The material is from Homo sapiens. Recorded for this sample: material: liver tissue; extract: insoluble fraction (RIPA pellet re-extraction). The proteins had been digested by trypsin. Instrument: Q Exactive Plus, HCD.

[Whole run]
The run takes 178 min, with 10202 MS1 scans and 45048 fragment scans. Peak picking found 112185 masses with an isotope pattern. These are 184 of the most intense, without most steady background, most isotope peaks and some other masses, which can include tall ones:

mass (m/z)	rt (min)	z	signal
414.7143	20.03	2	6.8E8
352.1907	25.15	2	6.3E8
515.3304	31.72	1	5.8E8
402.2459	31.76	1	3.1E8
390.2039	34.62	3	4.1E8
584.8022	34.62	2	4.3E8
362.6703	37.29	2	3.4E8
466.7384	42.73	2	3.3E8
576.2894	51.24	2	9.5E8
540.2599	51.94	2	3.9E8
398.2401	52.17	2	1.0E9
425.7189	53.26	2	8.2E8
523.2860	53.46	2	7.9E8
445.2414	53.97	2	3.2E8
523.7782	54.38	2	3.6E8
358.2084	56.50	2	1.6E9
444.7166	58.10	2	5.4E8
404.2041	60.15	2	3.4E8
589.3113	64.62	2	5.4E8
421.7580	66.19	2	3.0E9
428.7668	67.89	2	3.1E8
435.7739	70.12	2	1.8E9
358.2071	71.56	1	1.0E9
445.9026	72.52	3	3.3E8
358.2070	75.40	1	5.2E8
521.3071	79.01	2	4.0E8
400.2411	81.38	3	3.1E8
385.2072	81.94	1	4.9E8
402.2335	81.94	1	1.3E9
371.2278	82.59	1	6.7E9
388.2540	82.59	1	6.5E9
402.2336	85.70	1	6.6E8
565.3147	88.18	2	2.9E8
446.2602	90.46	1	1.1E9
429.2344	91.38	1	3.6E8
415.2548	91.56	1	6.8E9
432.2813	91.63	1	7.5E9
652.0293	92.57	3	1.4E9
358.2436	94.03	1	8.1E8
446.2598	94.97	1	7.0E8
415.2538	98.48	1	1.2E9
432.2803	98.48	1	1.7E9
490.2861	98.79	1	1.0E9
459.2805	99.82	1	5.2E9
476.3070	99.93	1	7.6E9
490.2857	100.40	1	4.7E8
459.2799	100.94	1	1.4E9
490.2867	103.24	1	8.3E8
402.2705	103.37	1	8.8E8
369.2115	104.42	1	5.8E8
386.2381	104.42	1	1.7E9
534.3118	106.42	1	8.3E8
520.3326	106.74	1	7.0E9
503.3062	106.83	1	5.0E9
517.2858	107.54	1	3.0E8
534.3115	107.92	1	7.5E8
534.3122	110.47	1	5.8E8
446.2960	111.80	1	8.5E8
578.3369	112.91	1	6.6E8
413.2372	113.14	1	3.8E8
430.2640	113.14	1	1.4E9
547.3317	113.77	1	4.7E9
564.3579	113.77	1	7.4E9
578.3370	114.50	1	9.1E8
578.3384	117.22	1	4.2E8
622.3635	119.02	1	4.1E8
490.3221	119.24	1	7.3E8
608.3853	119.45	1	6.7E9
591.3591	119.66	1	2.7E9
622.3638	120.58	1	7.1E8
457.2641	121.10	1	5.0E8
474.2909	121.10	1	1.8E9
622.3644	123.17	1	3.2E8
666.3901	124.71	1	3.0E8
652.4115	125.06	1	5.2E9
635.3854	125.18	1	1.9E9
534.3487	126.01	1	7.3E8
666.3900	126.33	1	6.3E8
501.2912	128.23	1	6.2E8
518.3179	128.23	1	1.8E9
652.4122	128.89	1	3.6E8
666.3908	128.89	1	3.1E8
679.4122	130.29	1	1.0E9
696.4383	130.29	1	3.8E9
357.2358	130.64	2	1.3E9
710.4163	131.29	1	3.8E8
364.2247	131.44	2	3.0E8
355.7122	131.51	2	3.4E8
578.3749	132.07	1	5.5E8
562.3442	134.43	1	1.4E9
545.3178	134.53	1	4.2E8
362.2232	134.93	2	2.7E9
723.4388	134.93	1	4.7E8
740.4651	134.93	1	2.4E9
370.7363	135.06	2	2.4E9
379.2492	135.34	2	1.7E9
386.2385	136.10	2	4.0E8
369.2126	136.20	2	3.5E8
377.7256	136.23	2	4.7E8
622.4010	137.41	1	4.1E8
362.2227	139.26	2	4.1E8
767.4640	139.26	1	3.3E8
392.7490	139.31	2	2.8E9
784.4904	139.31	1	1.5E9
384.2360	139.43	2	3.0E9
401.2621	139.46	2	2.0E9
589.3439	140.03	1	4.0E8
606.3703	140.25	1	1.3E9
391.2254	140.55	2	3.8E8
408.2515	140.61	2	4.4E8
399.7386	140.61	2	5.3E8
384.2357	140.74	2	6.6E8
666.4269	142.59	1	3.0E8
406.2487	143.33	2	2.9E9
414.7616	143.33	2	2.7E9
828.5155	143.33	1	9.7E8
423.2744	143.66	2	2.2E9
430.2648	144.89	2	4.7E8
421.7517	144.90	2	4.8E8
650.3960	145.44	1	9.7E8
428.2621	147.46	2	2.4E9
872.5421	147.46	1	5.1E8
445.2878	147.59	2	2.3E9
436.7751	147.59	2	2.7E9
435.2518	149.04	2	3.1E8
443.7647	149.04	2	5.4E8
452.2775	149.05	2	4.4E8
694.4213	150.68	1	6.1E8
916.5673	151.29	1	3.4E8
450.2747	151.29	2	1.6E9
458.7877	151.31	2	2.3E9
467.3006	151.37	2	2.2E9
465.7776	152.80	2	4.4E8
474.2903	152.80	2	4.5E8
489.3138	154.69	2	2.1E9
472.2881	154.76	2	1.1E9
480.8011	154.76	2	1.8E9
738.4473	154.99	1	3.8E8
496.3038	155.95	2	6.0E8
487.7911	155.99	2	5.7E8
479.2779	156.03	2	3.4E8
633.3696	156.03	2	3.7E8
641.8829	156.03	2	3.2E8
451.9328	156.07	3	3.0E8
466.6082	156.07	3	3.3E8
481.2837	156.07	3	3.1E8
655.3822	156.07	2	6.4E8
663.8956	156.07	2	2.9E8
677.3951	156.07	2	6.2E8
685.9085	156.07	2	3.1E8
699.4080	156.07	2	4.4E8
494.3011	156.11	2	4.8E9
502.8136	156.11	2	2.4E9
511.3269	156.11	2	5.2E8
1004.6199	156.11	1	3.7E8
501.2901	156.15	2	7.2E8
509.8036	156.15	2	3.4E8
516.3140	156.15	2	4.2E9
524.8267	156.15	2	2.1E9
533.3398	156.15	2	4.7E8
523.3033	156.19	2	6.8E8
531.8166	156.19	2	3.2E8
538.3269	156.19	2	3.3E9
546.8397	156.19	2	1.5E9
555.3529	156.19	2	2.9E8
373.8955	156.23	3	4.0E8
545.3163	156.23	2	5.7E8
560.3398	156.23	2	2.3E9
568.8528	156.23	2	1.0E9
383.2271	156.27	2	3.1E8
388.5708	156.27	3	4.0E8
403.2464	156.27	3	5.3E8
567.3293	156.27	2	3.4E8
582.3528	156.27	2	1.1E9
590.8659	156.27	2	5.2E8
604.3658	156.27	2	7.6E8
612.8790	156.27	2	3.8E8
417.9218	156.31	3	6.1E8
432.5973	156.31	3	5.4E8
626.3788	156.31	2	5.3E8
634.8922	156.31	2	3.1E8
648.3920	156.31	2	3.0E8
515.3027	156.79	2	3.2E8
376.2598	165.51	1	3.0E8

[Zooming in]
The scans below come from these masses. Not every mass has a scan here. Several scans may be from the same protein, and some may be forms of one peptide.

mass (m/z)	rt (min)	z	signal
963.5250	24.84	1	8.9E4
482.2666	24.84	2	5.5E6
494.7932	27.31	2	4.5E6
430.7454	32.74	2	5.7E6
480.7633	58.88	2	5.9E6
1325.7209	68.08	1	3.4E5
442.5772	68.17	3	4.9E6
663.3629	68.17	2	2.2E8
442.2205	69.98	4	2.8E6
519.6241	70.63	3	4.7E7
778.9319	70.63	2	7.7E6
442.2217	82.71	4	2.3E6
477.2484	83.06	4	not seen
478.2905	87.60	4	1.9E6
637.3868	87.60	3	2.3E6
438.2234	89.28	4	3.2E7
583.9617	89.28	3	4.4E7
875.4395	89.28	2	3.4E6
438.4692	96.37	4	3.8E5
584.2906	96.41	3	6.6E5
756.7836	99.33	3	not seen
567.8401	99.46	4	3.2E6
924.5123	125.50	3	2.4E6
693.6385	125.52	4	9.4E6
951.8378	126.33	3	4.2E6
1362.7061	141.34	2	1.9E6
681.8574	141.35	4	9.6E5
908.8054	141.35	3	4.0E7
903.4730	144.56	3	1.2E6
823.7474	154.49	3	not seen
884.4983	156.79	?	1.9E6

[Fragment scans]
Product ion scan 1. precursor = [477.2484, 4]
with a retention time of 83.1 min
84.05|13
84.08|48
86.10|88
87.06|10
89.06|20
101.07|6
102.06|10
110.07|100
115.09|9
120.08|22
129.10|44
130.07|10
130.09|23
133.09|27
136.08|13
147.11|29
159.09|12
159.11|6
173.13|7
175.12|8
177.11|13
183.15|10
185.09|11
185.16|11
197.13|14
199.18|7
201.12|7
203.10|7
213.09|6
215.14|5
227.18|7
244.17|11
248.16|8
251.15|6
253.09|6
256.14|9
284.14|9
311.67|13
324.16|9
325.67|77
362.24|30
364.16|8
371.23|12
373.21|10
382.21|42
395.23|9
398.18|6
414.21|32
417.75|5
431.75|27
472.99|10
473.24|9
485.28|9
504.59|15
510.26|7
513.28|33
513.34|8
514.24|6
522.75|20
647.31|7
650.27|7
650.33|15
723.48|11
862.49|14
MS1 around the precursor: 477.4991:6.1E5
Plausible peptides: {"RGAEVHLVPWNHDFTK": "99%"}
Protein: Carbamoyl-phosphate synthase [ammonia], mitochondrial (CPS1, P31327)
Fragment annotation:
147.11 → y1 +K
248.16 → y2 +T
395.23 → y3 +F
510.26 → y4 +D
647.31 → y5 +H
324.16 → y5^2
522.75 → y8^2 +PWN
414.21 → b4
513.28 → b5 +V
650.33 → b6 +H
325.67 → b6^2
382.21 → b7^2 +L
862.49 → b8 +V
431.75 → b8^2
504.59 → b13^3
129.10 → y1-H2O
130.09 → y1-NH3
514.24 → y8-NH3^2
485.28 → a5
472.99 → p-NH3^4
197.13 → int VP
251.15 → int HL
253.09 → int HD
256.14 → int PW-CO
284.14 → int PW
398.18 → int PWN
650.27 → int PWNHD
84.05 → imm(E-H2O)
84.08 → imm(K-NH3)
86.10 → imm(L/I)
87.06 → imm(N)
102.06 → imm(E)
110.07 → imm(H)
120.08 → imm(F)
159.09 → imm(W)
473.24 → p-NH3^4 isotope

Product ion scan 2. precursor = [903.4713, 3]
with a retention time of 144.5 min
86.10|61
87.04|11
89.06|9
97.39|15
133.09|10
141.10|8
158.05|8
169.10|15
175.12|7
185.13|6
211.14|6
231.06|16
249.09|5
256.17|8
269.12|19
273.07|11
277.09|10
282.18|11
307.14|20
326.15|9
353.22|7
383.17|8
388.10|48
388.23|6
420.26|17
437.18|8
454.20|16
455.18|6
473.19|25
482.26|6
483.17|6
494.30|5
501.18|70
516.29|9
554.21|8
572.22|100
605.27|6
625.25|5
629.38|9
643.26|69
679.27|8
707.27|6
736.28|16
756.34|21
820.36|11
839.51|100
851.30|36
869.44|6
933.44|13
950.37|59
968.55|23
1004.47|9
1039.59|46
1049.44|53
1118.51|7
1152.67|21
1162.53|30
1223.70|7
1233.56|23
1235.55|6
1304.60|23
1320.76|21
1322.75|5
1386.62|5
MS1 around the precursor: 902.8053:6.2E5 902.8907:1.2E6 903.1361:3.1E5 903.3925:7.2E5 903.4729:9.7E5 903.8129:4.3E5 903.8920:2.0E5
Plausible peptides: {"MEYDGILIAGGPGNPALAEPLIQNVR": "90%"}
Protein: Carbamoyl-phosphate synthase [ammonia], mitochondrial (CPS1, P31327)
Fragment annotation:
175.12 → y1 +R
388.23 → y3 +NV
516.29 → y4 +Q
629.38 → y5 +I
839.51 → y7 +PL
420.26 → y7^2
968.55 → y8 +E
1039.59 → y9 +A
1152.67 → y10 +L
1223.70 → y11 +A
1320.76 → y12 +P
256.17 → int ALA
269.12 → int PGN
282.18 → int PAL
326.15 → int GPGN
353.22 → int PALA
482.26 → int PALAE
86.10 → imm(L/I)

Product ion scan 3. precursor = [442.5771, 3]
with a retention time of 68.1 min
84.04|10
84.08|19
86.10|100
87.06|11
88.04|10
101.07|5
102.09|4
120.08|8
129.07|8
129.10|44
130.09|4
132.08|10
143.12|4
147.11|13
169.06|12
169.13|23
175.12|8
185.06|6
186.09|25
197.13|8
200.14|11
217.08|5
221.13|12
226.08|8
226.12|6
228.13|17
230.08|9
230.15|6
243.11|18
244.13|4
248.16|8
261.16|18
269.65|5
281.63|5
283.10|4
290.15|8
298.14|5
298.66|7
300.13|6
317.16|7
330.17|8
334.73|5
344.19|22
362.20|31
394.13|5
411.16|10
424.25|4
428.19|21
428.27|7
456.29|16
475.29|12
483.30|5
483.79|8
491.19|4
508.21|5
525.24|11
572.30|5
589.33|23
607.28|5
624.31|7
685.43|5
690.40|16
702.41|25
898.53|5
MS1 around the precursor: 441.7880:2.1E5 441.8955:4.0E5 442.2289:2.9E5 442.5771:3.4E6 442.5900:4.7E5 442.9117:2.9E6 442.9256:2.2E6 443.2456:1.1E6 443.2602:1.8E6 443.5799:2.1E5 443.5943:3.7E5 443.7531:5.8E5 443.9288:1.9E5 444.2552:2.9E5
Plausible peptides: {"GQNQPVLNITNK": "99%"}
Protein: Carbamoyl-phosphate synthase [ammonia], mitochondrial (CPS1, P31327)
Fragment annotation:
147.11 → y1 +K
261.16 → y2 +N
362.20 → y3 +T
475.29 → y4 +I
589.33 → y5 +N
702.41 → y6 +L
898.53 → y8 +PV
186.09 → b2 +GQ
300.13 → b3 +N
428.19 → b4 +Q
525.24 → b5 +P
624.31 → b6 +V
129.10 → y1-H2O
130.09 → y1-NH3
244.13 → y2-NH3
344.19 → y3-H2O
572.30 → y5-NH3
169.06 → b2-NH3
283.10 → b3-NH3
411.16 → b4-NH3
508.21 → b5-NH3
607.28 → b6-NH3
169.13 → int PV-CO
197.13 → int PV
200.14 → int LN-CO
226.12 → int QP
228.13 → int LN
243.11 → int QN
424.25 → int PVLN
84.04 → imm(Q-NH3)
84.08 → imm(K-NH3)
86.10 → imm(L/I)
87.06 → imm(N)
101.07 → imm(Q)

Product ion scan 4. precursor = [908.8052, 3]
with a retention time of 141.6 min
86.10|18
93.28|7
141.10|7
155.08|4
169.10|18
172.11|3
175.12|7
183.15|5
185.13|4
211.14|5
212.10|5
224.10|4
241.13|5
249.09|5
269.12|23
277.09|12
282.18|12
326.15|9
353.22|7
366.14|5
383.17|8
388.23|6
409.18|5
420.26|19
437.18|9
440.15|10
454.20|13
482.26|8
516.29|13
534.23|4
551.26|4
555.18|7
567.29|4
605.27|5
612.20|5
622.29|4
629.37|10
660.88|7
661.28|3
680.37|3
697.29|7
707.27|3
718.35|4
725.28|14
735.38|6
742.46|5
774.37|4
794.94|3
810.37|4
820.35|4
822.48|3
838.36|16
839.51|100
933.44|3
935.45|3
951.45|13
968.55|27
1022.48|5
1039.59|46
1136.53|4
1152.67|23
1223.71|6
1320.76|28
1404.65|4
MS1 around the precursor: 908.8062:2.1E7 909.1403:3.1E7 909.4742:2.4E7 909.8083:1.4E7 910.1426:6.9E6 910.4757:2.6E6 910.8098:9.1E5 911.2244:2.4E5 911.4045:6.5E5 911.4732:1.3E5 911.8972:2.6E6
Against scan 2, the neutral mass is about 16.00 Da heavier. Recurring here: scan 2's y5, y7, y7^2, y8, y9, y10, y11 and y12.
Plausible peptides: {"M(ox)EYDGILIAGGPGNPALAEPLIQNVR": "99%"}
Protein: Carbamoyl-phosphate synthase [ammonia], mitochondrial (CPS1, P31327)
Fragment annotation:
175.12 → y1 +R
388.23 → y3 +NV
516.29 → y4 +Q
629.37 → y5 +I
742.46 → y6 +L
839.51 → y7 +P
420.26 → y7^2
968.55 → y8 +E
1039.59 → y9 +A
1152.67 → y10 +L
1223.71 → y11 +A
1320.76 → y12 +P
660.88 → y12^2
794.94 → y15^2 +PGN
277.09 → b2 +M(ox)E
440.15 → b3 +Y
555.18 → b4 +D
612.20 → b5 +G
725.28 → b6 +I
838.36 → b7 +L
951.45 → b8 +I
1022.48 → b9 +A
1136.53 → b11 +GG
1404.65 → b14 +PGN
822.48 → y7-NH3
661.28 → b6-CH4SO
707.27 → b6-H2O
774.37 → b7-CH4SO
820.35 → b7-H2O
933.44 → b8-H2O
249.09 → a2
697.29 → a6
810.37 → a7
141.10 → int PA-CO
155.08 → int GP
169.10 → int PA
183.15 → int PL-CO
185.13 → int IA
211.14 → int PL
212.10 → int NP
269.12 → int PGN
282.18 → int PAL
326.15 → int GPGN
353.22 → int PALA
482.26 → int PALAE
86.10 → imm(L/I)

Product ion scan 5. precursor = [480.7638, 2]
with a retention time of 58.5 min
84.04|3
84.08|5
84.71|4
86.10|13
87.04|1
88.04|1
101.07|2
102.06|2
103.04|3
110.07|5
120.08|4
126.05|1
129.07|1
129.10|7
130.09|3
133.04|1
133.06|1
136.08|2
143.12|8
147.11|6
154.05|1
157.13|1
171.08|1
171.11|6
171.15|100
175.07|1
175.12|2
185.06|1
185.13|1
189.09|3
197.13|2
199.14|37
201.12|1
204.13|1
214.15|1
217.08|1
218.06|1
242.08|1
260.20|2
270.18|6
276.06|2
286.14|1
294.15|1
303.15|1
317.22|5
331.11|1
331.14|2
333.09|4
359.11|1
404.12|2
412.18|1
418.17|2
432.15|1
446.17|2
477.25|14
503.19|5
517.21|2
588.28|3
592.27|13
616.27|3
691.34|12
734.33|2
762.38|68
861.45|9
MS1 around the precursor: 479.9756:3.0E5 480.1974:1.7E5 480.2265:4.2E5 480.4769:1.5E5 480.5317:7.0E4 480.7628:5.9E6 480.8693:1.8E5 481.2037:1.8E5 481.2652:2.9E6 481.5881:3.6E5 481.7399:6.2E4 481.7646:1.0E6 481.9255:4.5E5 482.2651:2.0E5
Plausible peptides: {"VVAVDC(cam)GIK": "99%"}
Protein: Carbamoyl-phosphate synthase [ammonia], mitochondrial (CPS1, P31327)
Fragment annotation:
147.11 → y1 +K
260.20 → y2 +I
317.22 → y3 +G
477.25 → y4 +C(cam)
592.27 → y5 +D
691.34 → y6 +V
762.38 → y7 +A
861.45 → y8 +V
199.14 → b2 +VV
270.18 → b3 +A
129.10 → y1-H2O
130.09 → y1-NH3
171.15 → a2
143.12 → int VA-CO
171.11 → int VA
218.06 → int C(cam)G
276.06 → int DC(cam)
286.14 → int AVD
331.14 → int C(cam)GI
333.09 → int DC(cam)G
432.15 → int VDC(cam)G
446.17 → int AVDC(cam)
84.08 → imm(K-NH3)
86.10 → imm(L/I)
88.04 → imm(D)
133.04 → imm(C(cam))

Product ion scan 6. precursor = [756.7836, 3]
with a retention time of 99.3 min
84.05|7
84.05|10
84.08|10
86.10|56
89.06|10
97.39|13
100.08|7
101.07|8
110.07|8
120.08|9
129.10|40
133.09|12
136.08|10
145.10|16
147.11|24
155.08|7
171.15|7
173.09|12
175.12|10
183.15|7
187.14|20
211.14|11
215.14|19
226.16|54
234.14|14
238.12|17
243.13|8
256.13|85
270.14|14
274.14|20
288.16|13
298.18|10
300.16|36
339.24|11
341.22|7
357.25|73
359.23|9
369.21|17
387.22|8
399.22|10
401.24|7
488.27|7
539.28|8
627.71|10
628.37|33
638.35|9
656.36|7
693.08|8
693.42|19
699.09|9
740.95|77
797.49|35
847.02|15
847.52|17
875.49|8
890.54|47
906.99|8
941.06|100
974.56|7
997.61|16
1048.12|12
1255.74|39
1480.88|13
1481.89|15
Plausible peptides: {"ATTITSVLPKPALVASRVEVSK with an M+1 precursor": "99%"}
Protein: Carbamoyl-phosphate synthase [ammonia], mitochondrial (CPS1, P31327)
Fragment annotation:
147.11 → y1 +K
234.14 → y2 +S
875.49 → y8
974.56 → y9 +V
1255.74 → y12 +PAL
628.37 → y12^2
1480.88 → y14 +PK
740.95 → y14^2
797.49 → y15^2 +L
847.02 → y16^2 +V
890.54 → y17^2 +S
941.06 → y18^2 +T
997.61 → y19^2 +I
1048.12 → y20^2 +T
699.09 → y20^3
173.09 → b2 +AT
274.14 → b3 +T
387.22 → b4 +I
488.27 → b5 +T
129.10 → y1-H2O
155.08 → b2-H2O
256.13 → b3-H2O
369.21 → b4-H2O
656.36 → b7-H2O
145.10 → a2
359.23 → a4
183.15 → int LP-CO
187.14 → int TI-CO
211.14 → int LP
215.14 → int TI
226.16 → int PK
270.14 → int TSV-H2O
288.16 → int TSV
339.24 → int LPK
401.24 → int ITSV
84.05 → imm(E-H2O)
84.08 → imm(K-NH3)
86.10 → imm(L/I)
847.52 → y16^2 isotope
1481.89 → y14 isotope

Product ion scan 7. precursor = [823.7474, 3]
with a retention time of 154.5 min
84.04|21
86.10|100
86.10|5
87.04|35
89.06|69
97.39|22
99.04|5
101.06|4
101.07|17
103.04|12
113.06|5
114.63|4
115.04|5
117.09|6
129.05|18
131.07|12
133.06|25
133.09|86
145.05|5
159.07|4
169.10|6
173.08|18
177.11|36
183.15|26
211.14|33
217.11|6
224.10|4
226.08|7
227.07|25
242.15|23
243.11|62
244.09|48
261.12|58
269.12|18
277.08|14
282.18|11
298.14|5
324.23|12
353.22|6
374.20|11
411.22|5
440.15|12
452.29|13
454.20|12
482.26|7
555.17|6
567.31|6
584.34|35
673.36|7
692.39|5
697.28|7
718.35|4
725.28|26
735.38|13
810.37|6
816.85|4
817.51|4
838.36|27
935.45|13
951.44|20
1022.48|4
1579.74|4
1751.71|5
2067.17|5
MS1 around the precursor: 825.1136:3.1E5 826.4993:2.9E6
Relative to scan 4, the neutral mass is about 255.17 Da lighter. The peaks in common include that scan's b2, b3, b4, b6, b7, b8 and b9. Moved by the same mass: scan 4's y3 to 133.06 (y1 here), y4 to 261.12 (y2 here), y5 to 374.20 (y3 here), y7 to 584.34 (y5 here).
Plausible peptides: {"M(ox)EYDGILIAGGPGNPALAEPLIQN": "90%"}
Protein: Carbamoyl-phosphate synthase [ammonia], mitochondrial (CPS1, P31327)
Fragment annotation:
133.06 → y1 +N
261.12 → y2 +Q
374.20 → y3 +I
584.34 → y5 +PL
277.08 → b2 +M(ox)E
440.15 → b3 +Y
555.17 → b4 +D
725.28 → b6 +GI
838.36 → b7 +L
951.44 → b8 +I
1022.48 → b9 +A
243.11 → y2-H2O
244.09 → y2-NH3
567.31 → y5-NH3
697.28 → a6
810.37 → a7
242.15 → int IAG
269.12 → int PGN
282.18 → int PAL
298.14 → int AEP
324.23 → int PLI
353.22 → int PALA
411.22 → int LAEP
452.29 → int PLIQ
482.26 → int PALAE
84.04 → imm(E-H2O)
86.10 → imm(L/I)
101.07 → imm(Q)

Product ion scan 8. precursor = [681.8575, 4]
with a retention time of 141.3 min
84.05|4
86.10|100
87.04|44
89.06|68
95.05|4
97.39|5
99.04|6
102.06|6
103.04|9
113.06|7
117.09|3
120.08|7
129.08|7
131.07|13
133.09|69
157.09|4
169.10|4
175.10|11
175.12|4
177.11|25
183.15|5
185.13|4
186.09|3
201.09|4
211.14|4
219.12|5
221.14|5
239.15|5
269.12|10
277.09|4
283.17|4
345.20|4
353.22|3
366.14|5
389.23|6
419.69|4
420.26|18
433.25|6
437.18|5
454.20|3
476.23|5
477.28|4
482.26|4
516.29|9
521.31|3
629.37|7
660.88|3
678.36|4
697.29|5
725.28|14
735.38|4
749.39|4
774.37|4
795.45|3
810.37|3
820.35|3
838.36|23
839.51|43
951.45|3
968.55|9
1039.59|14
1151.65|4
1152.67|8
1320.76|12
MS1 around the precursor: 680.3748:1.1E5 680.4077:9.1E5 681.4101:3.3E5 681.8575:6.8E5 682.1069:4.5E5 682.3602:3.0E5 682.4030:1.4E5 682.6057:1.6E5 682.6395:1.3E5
Same neutral mass as scan 4, at another charge and at about the same time. Shared peaks include that scan's y5, y7, y7^2, y8, y9, y10, y12 and y12^2.
Plausible peptides: {"M(ox)EYDGILIAGGPGNPALAEPLIQNVR": "90%"}
Protein: Carbamoyl-phosphate synthase [ammonia], mitochondrial (CPS1, P31327)
Fragment annotation:
175.12 → y1 +R
516.29 → y4 +QNV
629.37 → y5 +I
839.51 → y7 +PL
420.26 → y7^2
968.55 → y8 +E
1039.59 → y9 +A
1152.67 → y10 +L
1320.76 → y12 +PA
660.88 → y12^2
277.09 → b2 +M(ox)E
725.28 → b6
838.36 → b7 +L
951.45 → b8 +I
774.37 → b7-CH4SO
820.35 → b7-H2O
697.29 → a6
810.37 → a7
186.09 → int AGG
269.12 → int PGN
353.22 → int PALA
482.26 → int PALAE
84.05 → imm(E-H2O)
86.10 → imm(L/I)
102.06 → imm(E)

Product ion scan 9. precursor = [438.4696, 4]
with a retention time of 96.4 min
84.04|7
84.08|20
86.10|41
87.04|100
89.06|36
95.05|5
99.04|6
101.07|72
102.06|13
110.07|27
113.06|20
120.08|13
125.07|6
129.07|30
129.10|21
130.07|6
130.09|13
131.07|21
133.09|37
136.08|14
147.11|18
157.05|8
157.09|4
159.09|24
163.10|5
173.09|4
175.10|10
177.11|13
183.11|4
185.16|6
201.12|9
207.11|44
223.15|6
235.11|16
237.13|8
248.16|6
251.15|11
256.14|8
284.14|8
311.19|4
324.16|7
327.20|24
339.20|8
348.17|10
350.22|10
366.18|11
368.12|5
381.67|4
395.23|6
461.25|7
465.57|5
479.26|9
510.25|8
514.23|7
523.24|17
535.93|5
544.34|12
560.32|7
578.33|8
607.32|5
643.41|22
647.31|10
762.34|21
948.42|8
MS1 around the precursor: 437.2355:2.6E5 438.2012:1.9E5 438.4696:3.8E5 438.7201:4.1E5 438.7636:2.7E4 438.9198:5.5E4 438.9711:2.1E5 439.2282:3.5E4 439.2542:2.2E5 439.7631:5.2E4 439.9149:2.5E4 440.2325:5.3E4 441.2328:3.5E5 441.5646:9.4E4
Relative to scan 1, this peptide measures about 155.12 Da lighter. Shared peaks include that scan's y1, y2, y3, y4, y5 and y5^2.
Plausible peptides: {"GAEVHLVPWN(deam)HDFTK": "99%"}
Protein: Carbamoyl-phosphate synthase [ammonia], mitochondrial (CPS1, P31327)
Fragment annotation:
147.11 → y1 +K
248.16 → y2 +T
395.23 → y3 +F
510.25 → y4 +D
647.31 → y5 +H
324.16 → y5^2
762.34 → y6 +N(deam)
381.67 → y6^2
948.42 → y7 +W
523.24 → y8^2 +P
465.57 → y11^3 +HLV
129.07 → b2 +GA
607.32 → b6
129.10 → y1-H2O
130.09 → y1-NH3
514.23 → y8-H2O^2
101.07 → a2
348.17 → int EVH-H2O
350.22 → int VHL
366.18 → int EVH
368.12 → int N(deam)HD
479.26 → int EVHL
84.04 → imm(E-H2O)
84.08 → imm(K-NH3)
86.10 → imm(L/I)
102.06 → imm(E)
110.07 → imm(H)
120.08 → imm(F)
159.09 → imm(W)

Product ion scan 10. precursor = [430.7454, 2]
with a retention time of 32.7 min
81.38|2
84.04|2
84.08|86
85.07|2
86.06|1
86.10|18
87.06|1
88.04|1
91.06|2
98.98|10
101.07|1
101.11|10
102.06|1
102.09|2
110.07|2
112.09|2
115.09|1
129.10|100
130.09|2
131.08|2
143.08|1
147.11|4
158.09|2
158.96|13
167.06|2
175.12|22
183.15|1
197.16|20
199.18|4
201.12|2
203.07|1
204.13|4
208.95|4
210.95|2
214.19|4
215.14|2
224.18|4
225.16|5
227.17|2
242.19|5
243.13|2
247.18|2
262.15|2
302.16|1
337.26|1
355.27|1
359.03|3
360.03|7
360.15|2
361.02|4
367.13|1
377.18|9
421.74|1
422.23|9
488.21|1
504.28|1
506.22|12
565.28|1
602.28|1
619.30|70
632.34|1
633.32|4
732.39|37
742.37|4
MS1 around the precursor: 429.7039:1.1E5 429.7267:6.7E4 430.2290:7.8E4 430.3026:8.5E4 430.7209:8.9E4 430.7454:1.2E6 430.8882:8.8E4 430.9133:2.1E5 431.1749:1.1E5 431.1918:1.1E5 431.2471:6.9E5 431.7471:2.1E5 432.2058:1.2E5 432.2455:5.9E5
Plausible peptides: {"KILESDR": "99%"}
Protein: Carbamoyl-phosphate synthase [ammonia], mitochondrial (CPS1, P31327)
Fragment annotation:
175.12 → y1 +R
377.18 → y3 +SD
506.22 → y4 +E
619.30 → y5 +L
732.39 → y6 +I
242.19 → b2 +KI
355.27 → b3 +L
158.09 → y1-NH3
360.15 → y3-NH3
488.21 → y4-H2O
602.28 → y5-NH3
224.18 → b2-H2O
225.16 → b2-NH3
337.26 → b3-H2O
101.11 → a1
214.19 → a2
421.74 → p-H2O^2
422.23 → p-NH3^2
199.18 → int IL-CO
203.07 → int SD
215.14 → int LE-CO
227.17 → int IL
243.13 → int LE
84.04 → imm(E-H2O)
84.08 → imm(K-NH3)
86.10 → imm(L/I)
88.04 → imm(D)
102.06 → imm(E)
112.09 → imm(R-NH3)

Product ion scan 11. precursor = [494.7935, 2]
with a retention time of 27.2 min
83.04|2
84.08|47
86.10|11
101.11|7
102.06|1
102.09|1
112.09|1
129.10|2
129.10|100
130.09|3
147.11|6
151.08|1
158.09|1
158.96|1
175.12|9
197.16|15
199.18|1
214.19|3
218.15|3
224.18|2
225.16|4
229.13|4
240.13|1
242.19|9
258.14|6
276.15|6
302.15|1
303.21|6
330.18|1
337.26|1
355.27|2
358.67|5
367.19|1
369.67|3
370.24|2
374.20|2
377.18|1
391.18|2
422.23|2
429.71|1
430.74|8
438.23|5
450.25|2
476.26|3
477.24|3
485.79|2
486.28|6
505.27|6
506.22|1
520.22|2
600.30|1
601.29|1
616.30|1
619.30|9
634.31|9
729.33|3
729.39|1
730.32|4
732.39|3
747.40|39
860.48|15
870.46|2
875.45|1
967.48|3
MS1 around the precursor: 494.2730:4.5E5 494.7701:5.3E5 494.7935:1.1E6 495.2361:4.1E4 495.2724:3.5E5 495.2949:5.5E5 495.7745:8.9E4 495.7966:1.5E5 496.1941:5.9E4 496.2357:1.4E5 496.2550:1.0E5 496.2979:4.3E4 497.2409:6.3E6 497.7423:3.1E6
Compared with scan 10, the neutral mass is about 128.10 Da heavier. Shared peaks include scan 10's b2 and b3. Moved by the same mass: scan 10's y1 to 303.21 (y2 here), y3 to 505.27 (y4 here), y4 to 634.31 (y5 here), y5 to 747.40 (y6 here), y6 to 860.48 (y7 here).
Plausible peptides: {"KILESDRK": "99%"}
Protein: Carbamoyl-phosphate synthase [ammonia], mitochondrial (CPS1, P31327)
Fragment annotation:
147.11 → y1 +K
303.21 → y2 +R
505.27 → y4 +SD
634.31 → y5 +E
747.40 → y6 +L
374.20 → y6^2
860.48 → y7 +I
430.74 → y7^2
242.19 → b2 +KI
355.27 → b3 +L
129.10 → y1-H2O
130.09 → y1-NH3
616.30 → y5-H2O
729.39 → y6-H2O
422.23 → y7-NH3^2
224.18 → b2-H2O
225.16 → b2-NH3
337.26 → b3-H2O
101.11 → a1
214.19 → a2
485.79 → p-H2O^2
486.28 → p-NH3^2
84.08 → imm(K-NH3)
86.10 → imm(L/I)
102.06 → imm(E)
112.09 → imm(R-NH3)
Probable co-eluting peptide: LKQVEDEK/2 at m/z 494.77, with y2 276.15, b3 370.24, y3 391.18, y4 520.22, y7 875.45

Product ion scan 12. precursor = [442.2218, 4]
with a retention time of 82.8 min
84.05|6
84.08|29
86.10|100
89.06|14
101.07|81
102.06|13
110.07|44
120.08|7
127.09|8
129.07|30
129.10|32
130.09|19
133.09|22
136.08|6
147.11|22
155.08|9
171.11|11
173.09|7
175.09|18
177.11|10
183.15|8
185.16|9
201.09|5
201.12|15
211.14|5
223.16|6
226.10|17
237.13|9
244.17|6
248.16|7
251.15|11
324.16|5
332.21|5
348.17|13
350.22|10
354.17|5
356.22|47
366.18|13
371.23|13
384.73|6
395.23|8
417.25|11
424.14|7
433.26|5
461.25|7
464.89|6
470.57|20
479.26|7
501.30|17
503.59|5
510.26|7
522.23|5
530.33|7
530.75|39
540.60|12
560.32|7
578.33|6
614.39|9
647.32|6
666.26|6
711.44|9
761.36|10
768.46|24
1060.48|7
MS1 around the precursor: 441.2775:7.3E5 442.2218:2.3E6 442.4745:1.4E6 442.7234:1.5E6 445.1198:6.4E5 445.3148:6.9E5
Plausible peptides: {"GAEVHLVP(ox)WNHDFTK": "50%", "GAEVHLVPW(ox)NHDFTK": "25%"}
Positional isomers that this scan does not fully resolve.
Protein: Carbamoyl-phosphate synthase [ammonia], mitochondrial (CPS1, P31327), if the peptide is right
Fragment annotation (first sequence):
147.11 → y1 +K
248.16 → y2 +T
395.23 → y3 +F
510.26 → y4 +D
647.32 → y5 +H
324.16 → y5^2
761.36 → y6 +N
1060.48 → y8 +P(ox)W
530.75 → y8^2
354.17 → y8^3
470.57 → y11^3 +HLV
503.59 → y12^3 +V
129.07 → b2 +GA
129.10 → y1-H2O
130.09 → y1-NH3
522.23 → y8-NH3^2
101.07 → a2
173.09 → int AE-CO
201.09 → int AE
223.16 → int HL-CO
237.13 → int VH
251.15 → int HL
348.17 → int EVH-H2O
350.22 → int VHL
366.18 → int EVH
479.26 → int EVHL
666.26 → int P(ox)WNHD
84.05 → imm(E-H2O)
84.08 → imm(K-NH3)
86.10 → imm(L/I)
102.06 → imm(E)
110.07 → imm(H)
120.08 → imm(F)

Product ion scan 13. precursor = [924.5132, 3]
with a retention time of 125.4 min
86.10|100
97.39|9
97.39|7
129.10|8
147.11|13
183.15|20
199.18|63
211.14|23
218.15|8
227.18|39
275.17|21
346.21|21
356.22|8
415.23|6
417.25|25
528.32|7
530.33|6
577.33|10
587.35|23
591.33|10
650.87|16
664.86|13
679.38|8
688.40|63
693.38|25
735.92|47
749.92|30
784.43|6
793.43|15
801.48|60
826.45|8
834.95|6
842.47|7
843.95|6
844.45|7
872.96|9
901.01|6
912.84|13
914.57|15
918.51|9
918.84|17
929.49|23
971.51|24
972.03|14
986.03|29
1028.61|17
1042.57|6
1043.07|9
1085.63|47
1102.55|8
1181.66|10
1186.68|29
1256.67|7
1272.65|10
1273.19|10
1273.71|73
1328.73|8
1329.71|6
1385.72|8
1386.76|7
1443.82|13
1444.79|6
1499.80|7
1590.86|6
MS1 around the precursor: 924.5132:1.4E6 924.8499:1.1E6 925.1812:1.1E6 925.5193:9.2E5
Plausible peptides: {"ILESDRKEPLFGISTGNLITGLAAGAK": "99%"}
Protein: Carbamoyl-phosphate synthase [ammonia], mitochondrial (CPS1, P31327)
Fragment annotation:
147.11 → y1 +K
218.15 → y2 +A
275.17 → y3 +G
346.21 → y4 +A
417.25 → y5 +A
530.33 → y6 +L
587.35 → y7 +G
688.40 → y8 +T
801.48 → y9 +I
914.57 → y10 +L
1028.61 → y11 +N
1085.63 → y12 +G
1186.68 → y13 +T
1273.71 → y14 +S
1443.82 → y16 +GI
901.01 → y19^2 +PLF
1273.19 → y25^2
227.18 → b2 +IL
356.22 → b3 +E
842.47 → b7
971.51 → b8 +E
1181.66 → b10 +PL
591.33 → b10^2
1328.73 → b11 +F
664.86 → b11^2
693.38 → b12^2 +G
749.92 → b13^2 +I
793.43 → b14^2 +S
843.95 → b15^2 +T
929.49 → b17^2 +GN
986.03 → b18^2 +L
1042.57 → b19^2 +I
129.10 → y1-H2O
784.43 → b14-H2O^2
834.95 → b15-H2O^2
199.18 → a2
918.51 → p-H2O^3
918.84 → p-NH3^3
183.15 → int PL-CO
211.14 → int PL
415.23 → int PLFG
528.32 → int PLFGI
86.10 → imm(L/I)
844.45 → b15^2 isotope
1043.07 → b19^2 isotope

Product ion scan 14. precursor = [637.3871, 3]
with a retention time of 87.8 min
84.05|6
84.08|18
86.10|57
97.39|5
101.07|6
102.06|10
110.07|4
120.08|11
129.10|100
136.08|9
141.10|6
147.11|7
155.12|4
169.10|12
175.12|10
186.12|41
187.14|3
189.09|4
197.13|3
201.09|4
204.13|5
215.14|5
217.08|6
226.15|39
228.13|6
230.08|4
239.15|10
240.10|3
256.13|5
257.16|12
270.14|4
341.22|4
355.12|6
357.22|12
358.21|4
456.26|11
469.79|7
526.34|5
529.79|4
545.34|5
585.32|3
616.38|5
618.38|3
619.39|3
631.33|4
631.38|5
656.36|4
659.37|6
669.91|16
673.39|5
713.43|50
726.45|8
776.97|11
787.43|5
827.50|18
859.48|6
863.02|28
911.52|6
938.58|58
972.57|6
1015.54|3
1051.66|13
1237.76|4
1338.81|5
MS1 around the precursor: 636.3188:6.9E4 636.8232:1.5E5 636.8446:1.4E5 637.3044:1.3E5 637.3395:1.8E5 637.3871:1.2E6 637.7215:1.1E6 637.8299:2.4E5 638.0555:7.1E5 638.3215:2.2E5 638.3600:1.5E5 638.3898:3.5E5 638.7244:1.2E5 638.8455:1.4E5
Plausible peptides: {"GKATTITSVLPKPALVASR": "99%"}
Protein: Carbamoyl-phosphate synthase [ammonia], mitochondrial (CPS1, P31327)
Fragment annotation:
175.12 → y1 +R
545.34 → y5
616.38 → y6 +A
713.43 → y7 +P
357.22 → y7^2
938.58 → y9 +PK
469.79 → y9^2
1051.66 → y10 +L
526.34 → y10^2
1237.76 → y12 +SV
619.39 → y12^2
1338.81 → y13 +T
669.91 → y13^2
726.45 → y14^2 +I
776.97 → y15^2 +T
827.50 → y16^2 +T
863.02 → y17^2 +A
618.38 → y18^3 +K
186.12 → b2 +GK
257.16 → b3 +A
358.21 → b4 +T
673.39 → b7 +TIT
859.48 → b9 +SV
972.57 → b10 +L
169.10 → b2-NH3
239.15 → b3-H2O
120.08 → b3-H2O^2
656.36 → b7-NH3
631.38 → p-H2O^3
187.14 → int TI-CO
189.09 → int TS
197.13 → int TI-H2O
215.14 → int TI
226.15 → int PK
84.08 → imm(K-NH3)
86.10 → imm(L/I)

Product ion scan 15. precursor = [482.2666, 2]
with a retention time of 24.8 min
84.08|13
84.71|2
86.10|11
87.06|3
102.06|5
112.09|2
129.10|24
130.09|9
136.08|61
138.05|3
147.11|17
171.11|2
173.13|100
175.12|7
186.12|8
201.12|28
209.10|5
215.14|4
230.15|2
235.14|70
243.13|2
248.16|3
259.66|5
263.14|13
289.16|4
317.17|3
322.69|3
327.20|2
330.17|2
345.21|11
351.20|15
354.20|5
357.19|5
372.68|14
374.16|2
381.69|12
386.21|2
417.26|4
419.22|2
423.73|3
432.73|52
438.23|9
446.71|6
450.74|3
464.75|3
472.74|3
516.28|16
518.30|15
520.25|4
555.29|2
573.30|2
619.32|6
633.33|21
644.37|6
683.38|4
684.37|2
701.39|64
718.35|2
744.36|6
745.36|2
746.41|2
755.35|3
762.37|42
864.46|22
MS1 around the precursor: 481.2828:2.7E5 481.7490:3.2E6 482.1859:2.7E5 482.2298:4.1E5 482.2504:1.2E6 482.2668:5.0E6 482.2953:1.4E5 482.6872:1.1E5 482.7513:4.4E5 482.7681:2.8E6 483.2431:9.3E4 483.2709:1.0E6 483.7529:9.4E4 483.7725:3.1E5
Plausible peptides: {"VYGKGNPTK": "99%"}
Protein: Carbamoyl-phosphate synthase [ammonia], mitochondrial (CPS1, P31327)
Fragment annotation:
147.11 → y1 +K
248.16 → y2 +T
345.21 → y3 +P
516.28 → y5 +GN
644.37 → y6 +K
322.69 → y6^2
701.39 → y7 +G
351.20 → y7^2
864.46 → y8 +Y
432.73 → y8^2
263.14 → b2 +VY
619.32 → b6
129.10 → y1-H2O
130.09 → y1-NH3
230.15 → y2-H2O
327.20 → y3-H2O
683.38 → y7-H2O
684.37 → y7-NH3
423.73 → y8-H2O^2
235.14 → a2
186.12 → int GK
357.19 → int GKGN
84.08 → imm(K-NH3)
87.06 → imm(N)
136.08 → imm(Y)
Probable co-eluting peptide: SLEDTKNR/2 at m/z 481.75, with y1 175.12, b2 201.12, y2 289.16, b3 330.17, y3 417.26, y4 518.30, y5 633.33, y6 762.37

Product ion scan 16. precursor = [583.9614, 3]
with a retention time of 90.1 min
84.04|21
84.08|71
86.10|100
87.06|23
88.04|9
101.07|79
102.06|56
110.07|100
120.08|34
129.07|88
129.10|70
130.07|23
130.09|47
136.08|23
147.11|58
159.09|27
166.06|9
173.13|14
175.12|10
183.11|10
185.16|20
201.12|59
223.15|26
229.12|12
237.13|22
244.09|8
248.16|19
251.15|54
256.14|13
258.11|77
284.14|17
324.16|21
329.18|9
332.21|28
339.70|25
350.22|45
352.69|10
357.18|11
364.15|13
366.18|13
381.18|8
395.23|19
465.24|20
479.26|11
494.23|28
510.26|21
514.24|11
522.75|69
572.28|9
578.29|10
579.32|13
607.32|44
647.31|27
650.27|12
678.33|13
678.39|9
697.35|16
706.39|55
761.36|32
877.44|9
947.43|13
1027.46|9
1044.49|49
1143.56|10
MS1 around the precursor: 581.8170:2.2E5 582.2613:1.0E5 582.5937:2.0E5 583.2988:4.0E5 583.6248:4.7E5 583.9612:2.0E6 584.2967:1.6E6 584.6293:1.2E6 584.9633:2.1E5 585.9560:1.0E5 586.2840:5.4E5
Against scan 9, the neutral mass is about 0.99 Da lighter. The peaks in common include that scan's b2, b6, y1, y2, y3, y4, y5 and y5^2. Shifted by that mass, divided by the ion's charge: scan 9's y6 to 761.36, y6^2 to 381.18, y7 to 947.43, y8^2 to 522.75.
Plausible peptides: {"GAEVHLVPWNHDFTK": "99%"}
Protein: Carbamoyl-phosphate synthase [ammonia], mitochondrial (CPS1, P31327)
Fragment annotation:
147.11 → y1 +K
248.16 → y2 +T
395.23 → y3 +F
510.26 → y4 +D
647.31 → y5 +H
324.16 → y5^2
761.36 → y6 +N
381.18 → y6^2
947.43 → y7 +W
1044.49 → y8 +P
522.75 → y8^2
1143.56 → y9 +V
572.28 → y9^2
697.35 → y11^2 +HL
129.07 → b2 +GA
258.11 → b3 +E
357.18 → b4 +V
494.23 → b5 +H
607.32 → b6 +L
706.39 → b7 +V
678.33 → b12^2
129.10 → y1-H2O
130.09 → y1-NH3
1027.46 → y8-NH3
514.24 → y8-NH3^2
101.07 → a2
329.18 → a4
579.32 → a6
678.39 → a7
578.29 → p-NH3^3
201.12 → int EV-CO
223.15 → int HL-CO
229.12 → int EV
237.13 → int VH
251.15 → int HL
256.14 → int PW-CO
284.14 → int PW
350.22 → int VHL
366.18 → int EVH
479.26 → int EVHL
650.27 → int PWNHD
84.04 → imm(E-H2O)
84.08 → imm(K-NH3)
86.10 → imm(L/I)
87.06 → imm(N)
88.04 → imm(D)
102.06 → imm(E)
110.07 → imm(H)
120.08 → imm(F)
159.09 → imm(W)

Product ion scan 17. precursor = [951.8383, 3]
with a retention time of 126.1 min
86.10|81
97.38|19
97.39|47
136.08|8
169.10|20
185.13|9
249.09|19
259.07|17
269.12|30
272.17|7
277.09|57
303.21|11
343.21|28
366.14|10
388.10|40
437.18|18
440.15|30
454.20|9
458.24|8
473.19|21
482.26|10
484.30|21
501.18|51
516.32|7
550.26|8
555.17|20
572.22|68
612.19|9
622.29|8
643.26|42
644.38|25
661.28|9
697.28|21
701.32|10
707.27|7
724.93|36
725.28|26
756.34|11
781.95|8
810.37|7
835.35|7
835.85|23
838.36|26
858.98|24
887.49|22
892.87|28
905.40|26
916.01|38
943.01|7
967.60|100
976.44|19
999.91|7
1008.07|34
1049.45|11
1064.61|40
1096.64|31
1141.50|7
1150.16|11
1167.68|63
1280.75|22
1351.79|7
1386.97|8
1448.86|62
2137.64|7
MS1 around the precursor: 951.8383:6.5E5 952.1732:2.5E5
Plausible peptides: {"M(ox)EYDGILIAGGPGNPALAEPLIQNVRK with an M+1 precursor": "99%"}
Protein: Carbamoyl-phosphate synthase [ammonia], mitochondrial (CPS1, P31327)
Fragment annotation:
303.21 → y2 +RK
516.32 → y4 +NV
644.38 → y5 +Q
967.60 → y8 +PLI
484.30 → y8^2
1096.64 → y9 +E
1167.68 → y10 +A
1280.75 → y11 +L
1351.79 → y12 +A
1448.86 → y13 +P
724.93 → y13^2
781.95 → y14^2 +N
858.98 → y16^2 +PG
887.49 → y17^2 +G
916.01 → y18^2 +G
1008.07 → y20^2 +IA
1064.61 → y21^2 +L
277.09 → b2 +M(ox)E
440.15 → b3 +Y
555.17 → b4 +D
612.19 → b5 +G
725.28 → b6 +I
838.36 → b7 +L
943.01 → y19-NH3^2
259.07 → b2-H2O
661.28 → b6-CH4SO
707.27 → b6-H2O
249.09 → a2
697.28 → a6
810.37 → a7
169.10 → int PA
185.13 → int IA
269.12 → int PGN
482.26 → int PALAE
86.10 → imm(L/I)
136.08 → imm(Y)

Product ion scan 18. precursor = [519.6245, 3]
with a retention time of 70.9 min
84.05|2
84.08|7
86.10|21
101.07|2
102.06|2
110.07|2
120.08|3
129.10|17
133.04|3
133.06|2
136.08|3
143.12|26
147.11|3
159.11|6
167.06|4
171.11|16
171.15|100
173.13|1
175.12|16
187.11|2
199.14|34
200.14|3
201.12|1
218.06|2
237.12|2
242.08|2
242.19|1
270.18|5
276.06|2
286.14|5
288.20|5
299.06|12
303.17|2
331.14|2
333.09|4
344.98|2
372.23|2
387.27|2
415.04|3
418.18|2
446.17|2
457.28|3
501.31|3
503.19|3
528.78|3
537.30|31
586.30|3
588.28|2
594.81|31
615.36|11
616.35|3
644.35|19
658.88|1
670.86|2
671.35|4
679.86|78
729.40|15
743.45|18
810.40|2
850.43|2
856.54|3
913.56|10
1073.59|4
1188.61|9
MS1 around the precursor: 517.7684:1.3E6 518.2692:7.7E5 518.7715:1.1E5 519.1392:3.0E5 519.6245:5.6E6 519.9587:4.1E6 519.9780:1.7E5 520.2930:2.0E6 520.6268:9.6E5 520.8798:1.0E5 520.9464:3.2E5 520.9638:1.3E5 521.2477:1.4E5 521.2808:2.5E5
Against scan 5, the neutral mass is about 596.34 Da heavier. Shared peaks include scan 5's b2 and b3. Moved by the same mass: scan 5's y1 to 743.45 (y6 here), y2 to 856.54 (y7 here), y3 to 913.56 (y8 here), y4 to 1073.59 (y9 here), y5 to 1188.61 (y10 here).
Plausible peptides: {"VVAVDC(cam)GIKNNVIR": "99%"}
Protein: Carbamoyl-phosphate synthase [ammonia], mitochondrial (CPS1, P31327)
Fragment annotation:
175.12 → y1 +R
288.20 → y2 +I
387.27 → y3 +V
501.31 → y4 +N
615.36 → y5 +N
743.45 → y6 +K
372.23 → y6^2
856.54 → y7 +I
913.56 → y8 +G
457.28 → y8^2
1073.59 → y9 +C(cam)
537.30 → y9^2
1188.61 → y10 +D
594.81 → y10^2
644.35 → y11^2 +V
679.86 → y12^2 +A
729.40 → y13^2 +V
199.14 → b2 +VV
270.18 → b3 +A
586.30 → y10-NH3^2
670.86 → y12-H2O^2
671.35 → y12-NH3^2
171.15 → a2
242.19 → a3
143.12 → int VA-CO
171.11 → int VA
218.06 → int C(cam)G
276.06 → int DC(cam)
286.14 → int AVD
331.14 → int C(cam)GI
333.09 → int DC(cam)G
446.17 → int AVDC(cam)
84.08 → imm(K-NH3)
86.10 → imm(L/I)
133.04 → imm(C(cam))

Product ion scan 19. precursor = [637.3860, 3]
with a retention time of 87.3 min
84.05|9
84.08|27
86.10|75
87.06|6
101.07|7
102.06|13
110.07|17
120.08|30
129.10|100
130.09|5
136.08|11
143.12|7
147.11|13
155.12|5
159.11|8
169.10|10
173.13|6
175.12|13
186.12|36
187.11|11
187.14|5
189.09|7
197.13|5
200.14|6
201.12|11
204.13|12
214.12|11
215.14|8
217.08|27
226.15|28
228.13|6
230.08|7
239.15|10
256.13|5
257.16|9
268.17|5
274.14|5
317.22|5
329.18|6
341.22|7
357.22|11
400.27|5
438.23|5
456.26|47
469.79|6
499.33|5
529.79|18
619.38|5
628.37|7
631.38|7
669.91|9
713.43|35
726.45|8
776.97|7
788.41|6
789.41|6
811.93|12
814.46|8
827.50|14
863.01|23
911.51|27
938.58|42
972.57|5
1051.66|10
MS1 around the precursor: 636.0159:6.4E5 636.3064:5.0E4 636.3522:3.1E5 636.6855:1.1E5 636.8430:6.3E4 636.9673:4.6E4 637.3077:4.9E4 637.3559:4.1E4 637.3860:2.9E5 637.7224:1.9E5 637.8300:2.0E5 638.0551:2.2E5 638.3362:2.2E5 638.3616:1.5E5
Same precursor as scan 14. Shared peaks include scan 14's y9^2, y10, y12^2, y13^2, y14^2, y15^2, y16^2 and y17^2.
Plausible peptides: {"GKATTITSVLPKPALVASR": "99%"}
Protein: Carbamoyl-phosphate synthase [ammonia], mitochondrial (CPS1, P31327)
Fragment annotation:
175.12 → y1 +R
713.43 → y7
357.22 → y7^2
938.58 → y9 +PK
469.79 → y9^2
1051.66 → y10 +L
619.38 → y12^2 +SV
669.91 → y13^2 +T
726.45 → y14^2 +I
776.97 → y15^2 +T
827.50 → y16^2 +T
863.01 → y17^2 +A
186.12 → b2 +GK
257.16 → b3 +A
972.57 → b10
169.10 → b2-NH3
239.15 → b3-H2O
120.08 → b3-H2O^2
631.38 → p-H2O^3
256.13 → int ATT-H2O
274.14 → int ATT
84.08 → imm(K-NH3)
86.10 → imm(L/I)

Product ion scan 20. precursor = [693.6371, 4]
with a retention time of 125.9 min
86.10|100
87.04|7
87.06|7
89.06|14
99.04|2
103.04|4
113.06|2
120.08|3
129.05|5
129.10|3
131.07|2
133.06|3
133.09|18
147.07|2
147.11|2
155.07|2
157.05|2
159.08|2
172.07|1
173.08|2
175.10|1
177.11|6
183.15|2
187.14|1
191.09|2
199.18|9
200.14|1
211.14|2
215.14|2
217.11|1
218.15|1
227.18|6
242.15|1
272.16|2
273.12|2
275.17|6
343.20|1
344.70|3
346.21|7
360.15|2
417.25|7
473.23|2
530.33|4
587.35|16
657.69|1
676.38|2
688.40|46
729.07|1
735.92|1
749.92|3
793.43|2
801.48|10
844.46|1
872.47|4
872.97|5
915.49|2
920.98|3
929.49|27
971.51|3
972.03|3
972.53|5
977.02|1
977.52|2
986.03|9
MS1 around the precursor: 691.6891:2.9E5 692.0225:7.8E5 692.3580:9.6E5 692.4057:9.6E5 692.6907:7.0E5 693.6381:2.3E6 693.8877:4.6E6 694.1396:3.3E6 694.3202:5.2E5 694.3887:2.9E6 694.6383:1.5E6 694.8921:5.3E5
The same neutral mass as scan 13, in a different charge state and at about the same time. Shared peaks include that scan's y2, y3, y4, y5, y6, y7, y8 and y9.
Plausible peptides: {"ILESDRKEPLFGISTGNLITGLAAGAK": "99%"}
Protein: Carbamoyl-phosphate synthase [ammonia], mitochondrial (CPS1, P31327)
Fragment annotation:
147.11 → y1 +K
218.15 → y2 +A
275.17 → y3 +G
346.21 → y4 +A
417.25 → y5 +A
530.33 → y6 +L
587.35 → y7 +G
688.40 → y8 +T
344.70 → y8^2
801.48 → y9 +I
227.18 → b2 +IL
971.51 → b8
749.92 → b13^2
793.43 → b14^2 +S
872.47 → b16^2 +TG
929.49 → b17^2 +N
986.03 → b18^2 +L
657.69 → b18^3
729.07 → b20^3 +IT
129.10 → y1-H2O
200.14 → y2-H2O
920.98 → b17-NH3^2
977.02 → b18-H2O^2
977.52 → b18-NH3^2
199.18 → a2
159.08 → int TG
172.07 → int GN
183.15 → int PL-CO
187.14 → int IT-CO
211.14 → int PL
215.14 → int IT
242.15 → int GLA
272.16 → int ITG
273.12 → int TGN
343.20 → int TGLA
360.15 → int STGN
86.10 → imm(L/I)
87.06 → imm(N)
120.08 → imm(F)
872.97 → b16^2 isotope

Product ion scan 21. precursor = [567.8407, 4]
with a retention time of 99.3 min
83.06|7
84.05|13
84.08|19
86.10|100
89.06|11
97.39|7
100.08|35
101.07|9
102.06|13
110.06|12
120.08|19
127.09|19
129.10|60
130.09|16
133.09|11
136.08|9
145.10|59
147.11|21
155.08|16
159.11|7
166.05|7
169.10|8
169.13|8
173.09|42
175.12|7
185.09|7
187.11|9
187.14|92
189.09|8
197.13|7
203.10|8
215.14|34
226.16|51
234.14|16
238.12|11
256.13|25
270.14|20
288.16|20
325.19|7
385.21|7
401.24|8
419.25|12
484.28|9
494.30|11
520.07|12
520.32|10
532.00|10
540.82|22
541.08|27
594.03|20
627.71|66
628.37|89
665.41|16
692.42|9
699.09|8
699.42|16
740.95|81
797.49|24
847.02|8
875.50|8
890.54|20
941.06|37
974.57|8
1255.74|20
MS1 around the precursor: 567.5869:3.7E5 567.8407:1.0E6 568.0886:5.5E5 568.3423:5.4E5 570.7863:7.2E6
Plausible peptides: {"ATTITSVLPKPALVASRVEVSK with an M+1 precursor": "99%"}
Protein: Carbamoyl-phosphate synthase [ammonia], mitochondrial (CPS1, P31327)
Fragment annotation:
147.11 → y1 +K
234.14 → y2 +S
875.50 → y8
974.57 → y9 +V
1255.74 → y12 +PAL
628.37 → y12^2
419.25 → y12^3
692.42 → y13^2 +K
740.95 → y14^2 +P
494.30 → y14^3
797.49 → y15^2 +L
532.00 → y15^3
847.02 → y16^2 +V
890.54 → y17^2 +S
594.03 → y17^3
941.06 → y18^2 +T
627.71 → y18^3
665.41 → y19^3 +I
699.09 → y20^3 +T
173.09 → b2 +AT
129.10 → y1-H2O
130.09 → y1-NH3
699.42 → y6-H2O
155.08 → b2-H2O
256.13 → b3-H2O
145.10 → a2
159.11 → int SV-CO
169.10 → int PA
185.09 → int TT-H2O
187.11 → int SV
187.14 → int TI-CO
189.09 → int TS
197.13 → int TI-H2O
203.10 → int TT
215.14 → int TI
226.16 → int PK
270.14 → int TSV-H2O
288.16 → int TSV
401.24 → int ITSV
84.05 → imm(E-H2O)
84.08 → imm(K-NH3)
86.10 → imm(L/I)
102.06 → imm(E)

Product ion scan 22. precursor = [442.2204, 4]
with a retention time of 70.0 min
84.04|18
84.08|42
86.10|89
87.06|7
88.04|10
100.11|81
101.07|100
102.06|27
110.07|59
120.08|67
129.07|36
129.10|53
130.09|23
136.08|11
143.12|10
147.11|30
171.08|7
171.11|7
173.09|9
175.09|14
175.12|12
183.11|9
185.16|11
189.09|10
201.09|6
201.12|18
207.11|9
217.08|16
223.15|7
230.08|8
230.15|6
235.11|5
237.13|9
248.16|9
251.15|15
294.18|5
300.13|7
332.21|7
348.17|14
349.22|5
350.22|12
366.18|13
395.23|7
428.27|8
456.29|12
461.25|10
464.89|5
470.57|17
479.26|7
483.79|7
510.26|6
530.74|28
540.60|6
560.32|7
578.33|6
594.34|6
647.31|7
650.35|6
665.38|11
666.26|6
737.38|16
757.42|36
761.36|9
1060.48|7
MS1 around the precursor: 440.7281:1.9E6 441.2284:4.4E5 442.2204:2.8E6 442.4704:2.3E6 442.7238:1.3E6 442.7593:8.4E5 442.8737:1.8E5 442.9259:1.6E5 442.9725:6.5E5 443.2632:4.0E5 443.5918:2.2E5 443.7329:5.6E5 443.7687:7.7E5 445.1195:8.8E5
Plausible peptides: {"GAEVHLVP(ox)WNHDFTK": "50%", "GAEVHLVPW(ox)NHDFTK": "25%"}
Positional isomers that this scan does not fully resolve.
Protein: Carbamoyl-phosphate synthase [ammonia], mitochondrial (CPS1, P31327), if the peptide is right
Fragment annotation (first sequence):
147.11 → y1 +K
248.16 → y2 +T
395.23 → y3 +F
510.26 → y4 +D
647.31 → y5 +H
761.36 → y6 +N
1060.48 → y8 +P(ox)W
530.74 → y8^2
470.57 → y11^3 +HLV
129.07 → b2 +GA
129.10 → y1-H2O
130.09 → y1-NH3
230.15 → y2-H2O
101.07 → a2
173.09 → int AE-CO
201.09 → int AE
223.15 → int HL-CO
237.13 → int VH
251.15 → int HL
300.13 → int P(ox)W
348.17 → int EVH-H2O
350.22 → int VHL
366.18 → int EVH
479.26 → int EVHL
666.26 → int P(ox)WNHD
84.04 → imm(E-H2O)
84.08 → imm(K-NH3)
86.10 → imm(L/I)
87.06 → imm(N)
88.04 → imm(D)
102.06 → imm(E)
110.07 → imm(H)
120.08 → imm(F)

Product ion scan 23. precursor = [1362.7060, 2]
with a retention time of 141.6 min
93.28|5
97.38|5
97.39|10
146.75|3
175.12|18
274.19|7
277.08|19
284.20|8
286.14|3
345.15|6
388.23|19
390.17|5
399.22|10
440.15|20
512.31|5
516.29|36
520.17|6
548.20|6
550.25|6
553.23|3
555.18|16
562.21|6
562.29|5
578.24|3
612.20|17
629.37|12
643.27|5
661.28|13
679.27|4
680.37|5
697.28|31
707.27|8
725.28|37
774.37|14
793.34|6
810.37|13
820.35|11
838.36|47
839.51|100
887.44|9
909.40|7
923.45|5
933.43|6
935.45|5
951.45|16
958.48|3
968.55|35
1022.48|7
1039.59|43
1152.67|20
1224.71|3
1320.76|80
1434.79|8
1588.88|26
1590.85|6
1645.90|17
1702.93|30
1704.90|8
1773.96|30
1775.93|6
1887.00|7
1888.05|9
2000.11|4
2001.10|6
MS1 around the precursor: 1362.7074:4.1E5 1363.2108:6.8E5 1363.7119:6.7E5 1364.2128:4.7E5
Same neutral mass as scan 8, at another charge and at about the same time. Recurring here: scan 8's y1, y4, y5, y7, y8, y9, y10 and y12.
Plausible peptides: {"M(ox)EYDGILIAGGPGNPALAEPLIQNVR": "99%"}
Protein: Carbamoyl-phosphate synthase [ammonia], mitochondrial (CPS1, P31327)
Fragment annotation:
175.12 → y1 +R
274.19 → y2 +V
388.23 → y3 +N
516.29 → y4 +Q
629.37 → y5 +I
839.51 → y7 +PL
968.55 → y8 +E
1039.59 → y9 +A
1152.67 → y10 +L
1320.76 → y12 +PA
1588.88 → y15 +PGN
1645.90 → y16 +G
1702.93 → y17 +G
1773.96 → y18 +A
277.08 → b2 +M(ox)E
440.15 → b3 +Y
555.18 → b4 +D
612.20 → b5 +G
725.28 → b6 +I
838.36 → b7 +L
951.45 → b8 +I
1022.48 → b9 +A
548.20 → b5-CH4SO
661.28 → b6-CH4SO
707.27 → b6-H2O
774.37 → b7-CH4SO
820.35 → b7-H2O
887.44 → b8-CH4SO
933.43 → b8-H2O
697.28 → a6
810.37 → a7
923.45 → a8
284.20 → int GIL
286.14 → int DGI
399.22 → int DGIL

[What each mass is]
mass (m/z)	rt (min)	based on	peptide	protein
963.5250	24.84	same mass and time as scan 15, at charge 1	VYGKGNPTK	CPS1
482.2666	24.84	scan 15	VYGKGNPTK	CPS1
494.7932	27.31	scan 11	KILESDRK	CPS1
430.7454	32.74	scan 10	KILESDR	CPS1
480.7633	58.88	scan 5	VVAVDC(cam)GIK	CPS1
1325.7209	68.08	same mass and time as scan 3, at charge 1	GQNQPVLNITNK	CPS1
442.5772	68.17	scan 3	GQNQPVLNITNK	CPS1
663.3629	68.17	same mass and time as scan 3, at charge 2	GQNQPVLNITNK	CPS1
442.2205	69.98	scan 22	GAEVHLVP(ox)WNHDFTK (only a guess)	CPS1, if the peptide is right
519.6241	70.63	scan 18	VVAVDC(cam)GIKNNVIR	CPS1
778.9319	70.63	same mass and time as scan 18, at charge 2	VVAVDC(cam)GIKNNVIR	CPS1
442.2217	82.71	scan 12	GAEVHLVP(ox)WNHDFTK (only a guess)	CPS1, if the peptide is right
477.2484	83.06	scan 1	RGAEVHLVPWNHDFTK	CPS1
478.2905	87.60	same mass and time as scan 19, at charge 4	GKATTITSVLPKPALVASR	CPS1
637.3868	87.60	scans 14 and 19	GKATTITSVLPKPALVASR	CPS1
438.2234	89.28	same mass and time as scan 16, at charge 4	GAEVHLVPWNHDFTK	CPS1
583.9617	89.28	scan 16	GAEVHLVPWNHDFTK	CPS1
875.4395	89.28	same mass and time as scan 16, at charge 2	GAEVHLVPWNHDFTK	CPS1
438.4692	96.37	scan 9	GAEVHLVPWN(deam)HDFTK	CPS1
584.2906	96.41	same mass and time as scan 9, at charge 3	GAEVHLVPWN(deam)HDFTK	CPS1
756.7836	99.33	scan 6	ATTITSVLPKPALVASRVEVSK with an M+1 precursor	CPS1
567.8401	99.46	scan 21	ATTITSVLPKPALVASRVEVSK with an M+1 precursor	CPS1
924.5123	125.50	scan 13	ILESDRKEPLFGISTGNLITGLAAGAK	CPS1
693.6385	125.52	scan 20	ILESDRKEPLFGISTGNLITGLAAGAK	CPS1
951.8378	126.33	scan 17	M(ox)EYDGILIAGGPGNPALAEPLIQNVRK with an M+1 precursor	CPS1
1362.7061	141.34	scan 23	M(ox)EYDGILIAGGPGNPALAEPLIQNVR	CPS1
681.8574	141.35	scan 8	M(ox)EYDGILIAGGPGNPALAEPLIQNVR	CPS1
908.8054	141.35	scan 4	M(ox)EYDGILIAGGPGNPALAEPLIQNVR	CPS1
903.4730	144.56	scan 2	MEYDGILIAGGPGNPALAEPLIQNVR	CPS1
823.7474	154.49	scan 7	M(ox)EYDGILIAGGPGNPALAEPLIQN	CPS1
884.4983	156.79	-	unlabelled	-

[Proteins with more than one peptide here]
- Scans 1, 2, 3, 4, 5, 6, 7, 8, 9, 10, 11, 13, 14, 15, 16, 17, 18, 19, 20, 21 and 23: 14 peptides of Carbamoyl-phosphate synthase [ammonia], mitochondrial (CPS1, P31327). These scans cover residues 211-233, 238-307, 317-328 and 401-424 of its 1500 residues. Scans 12 and 22 may belong here too.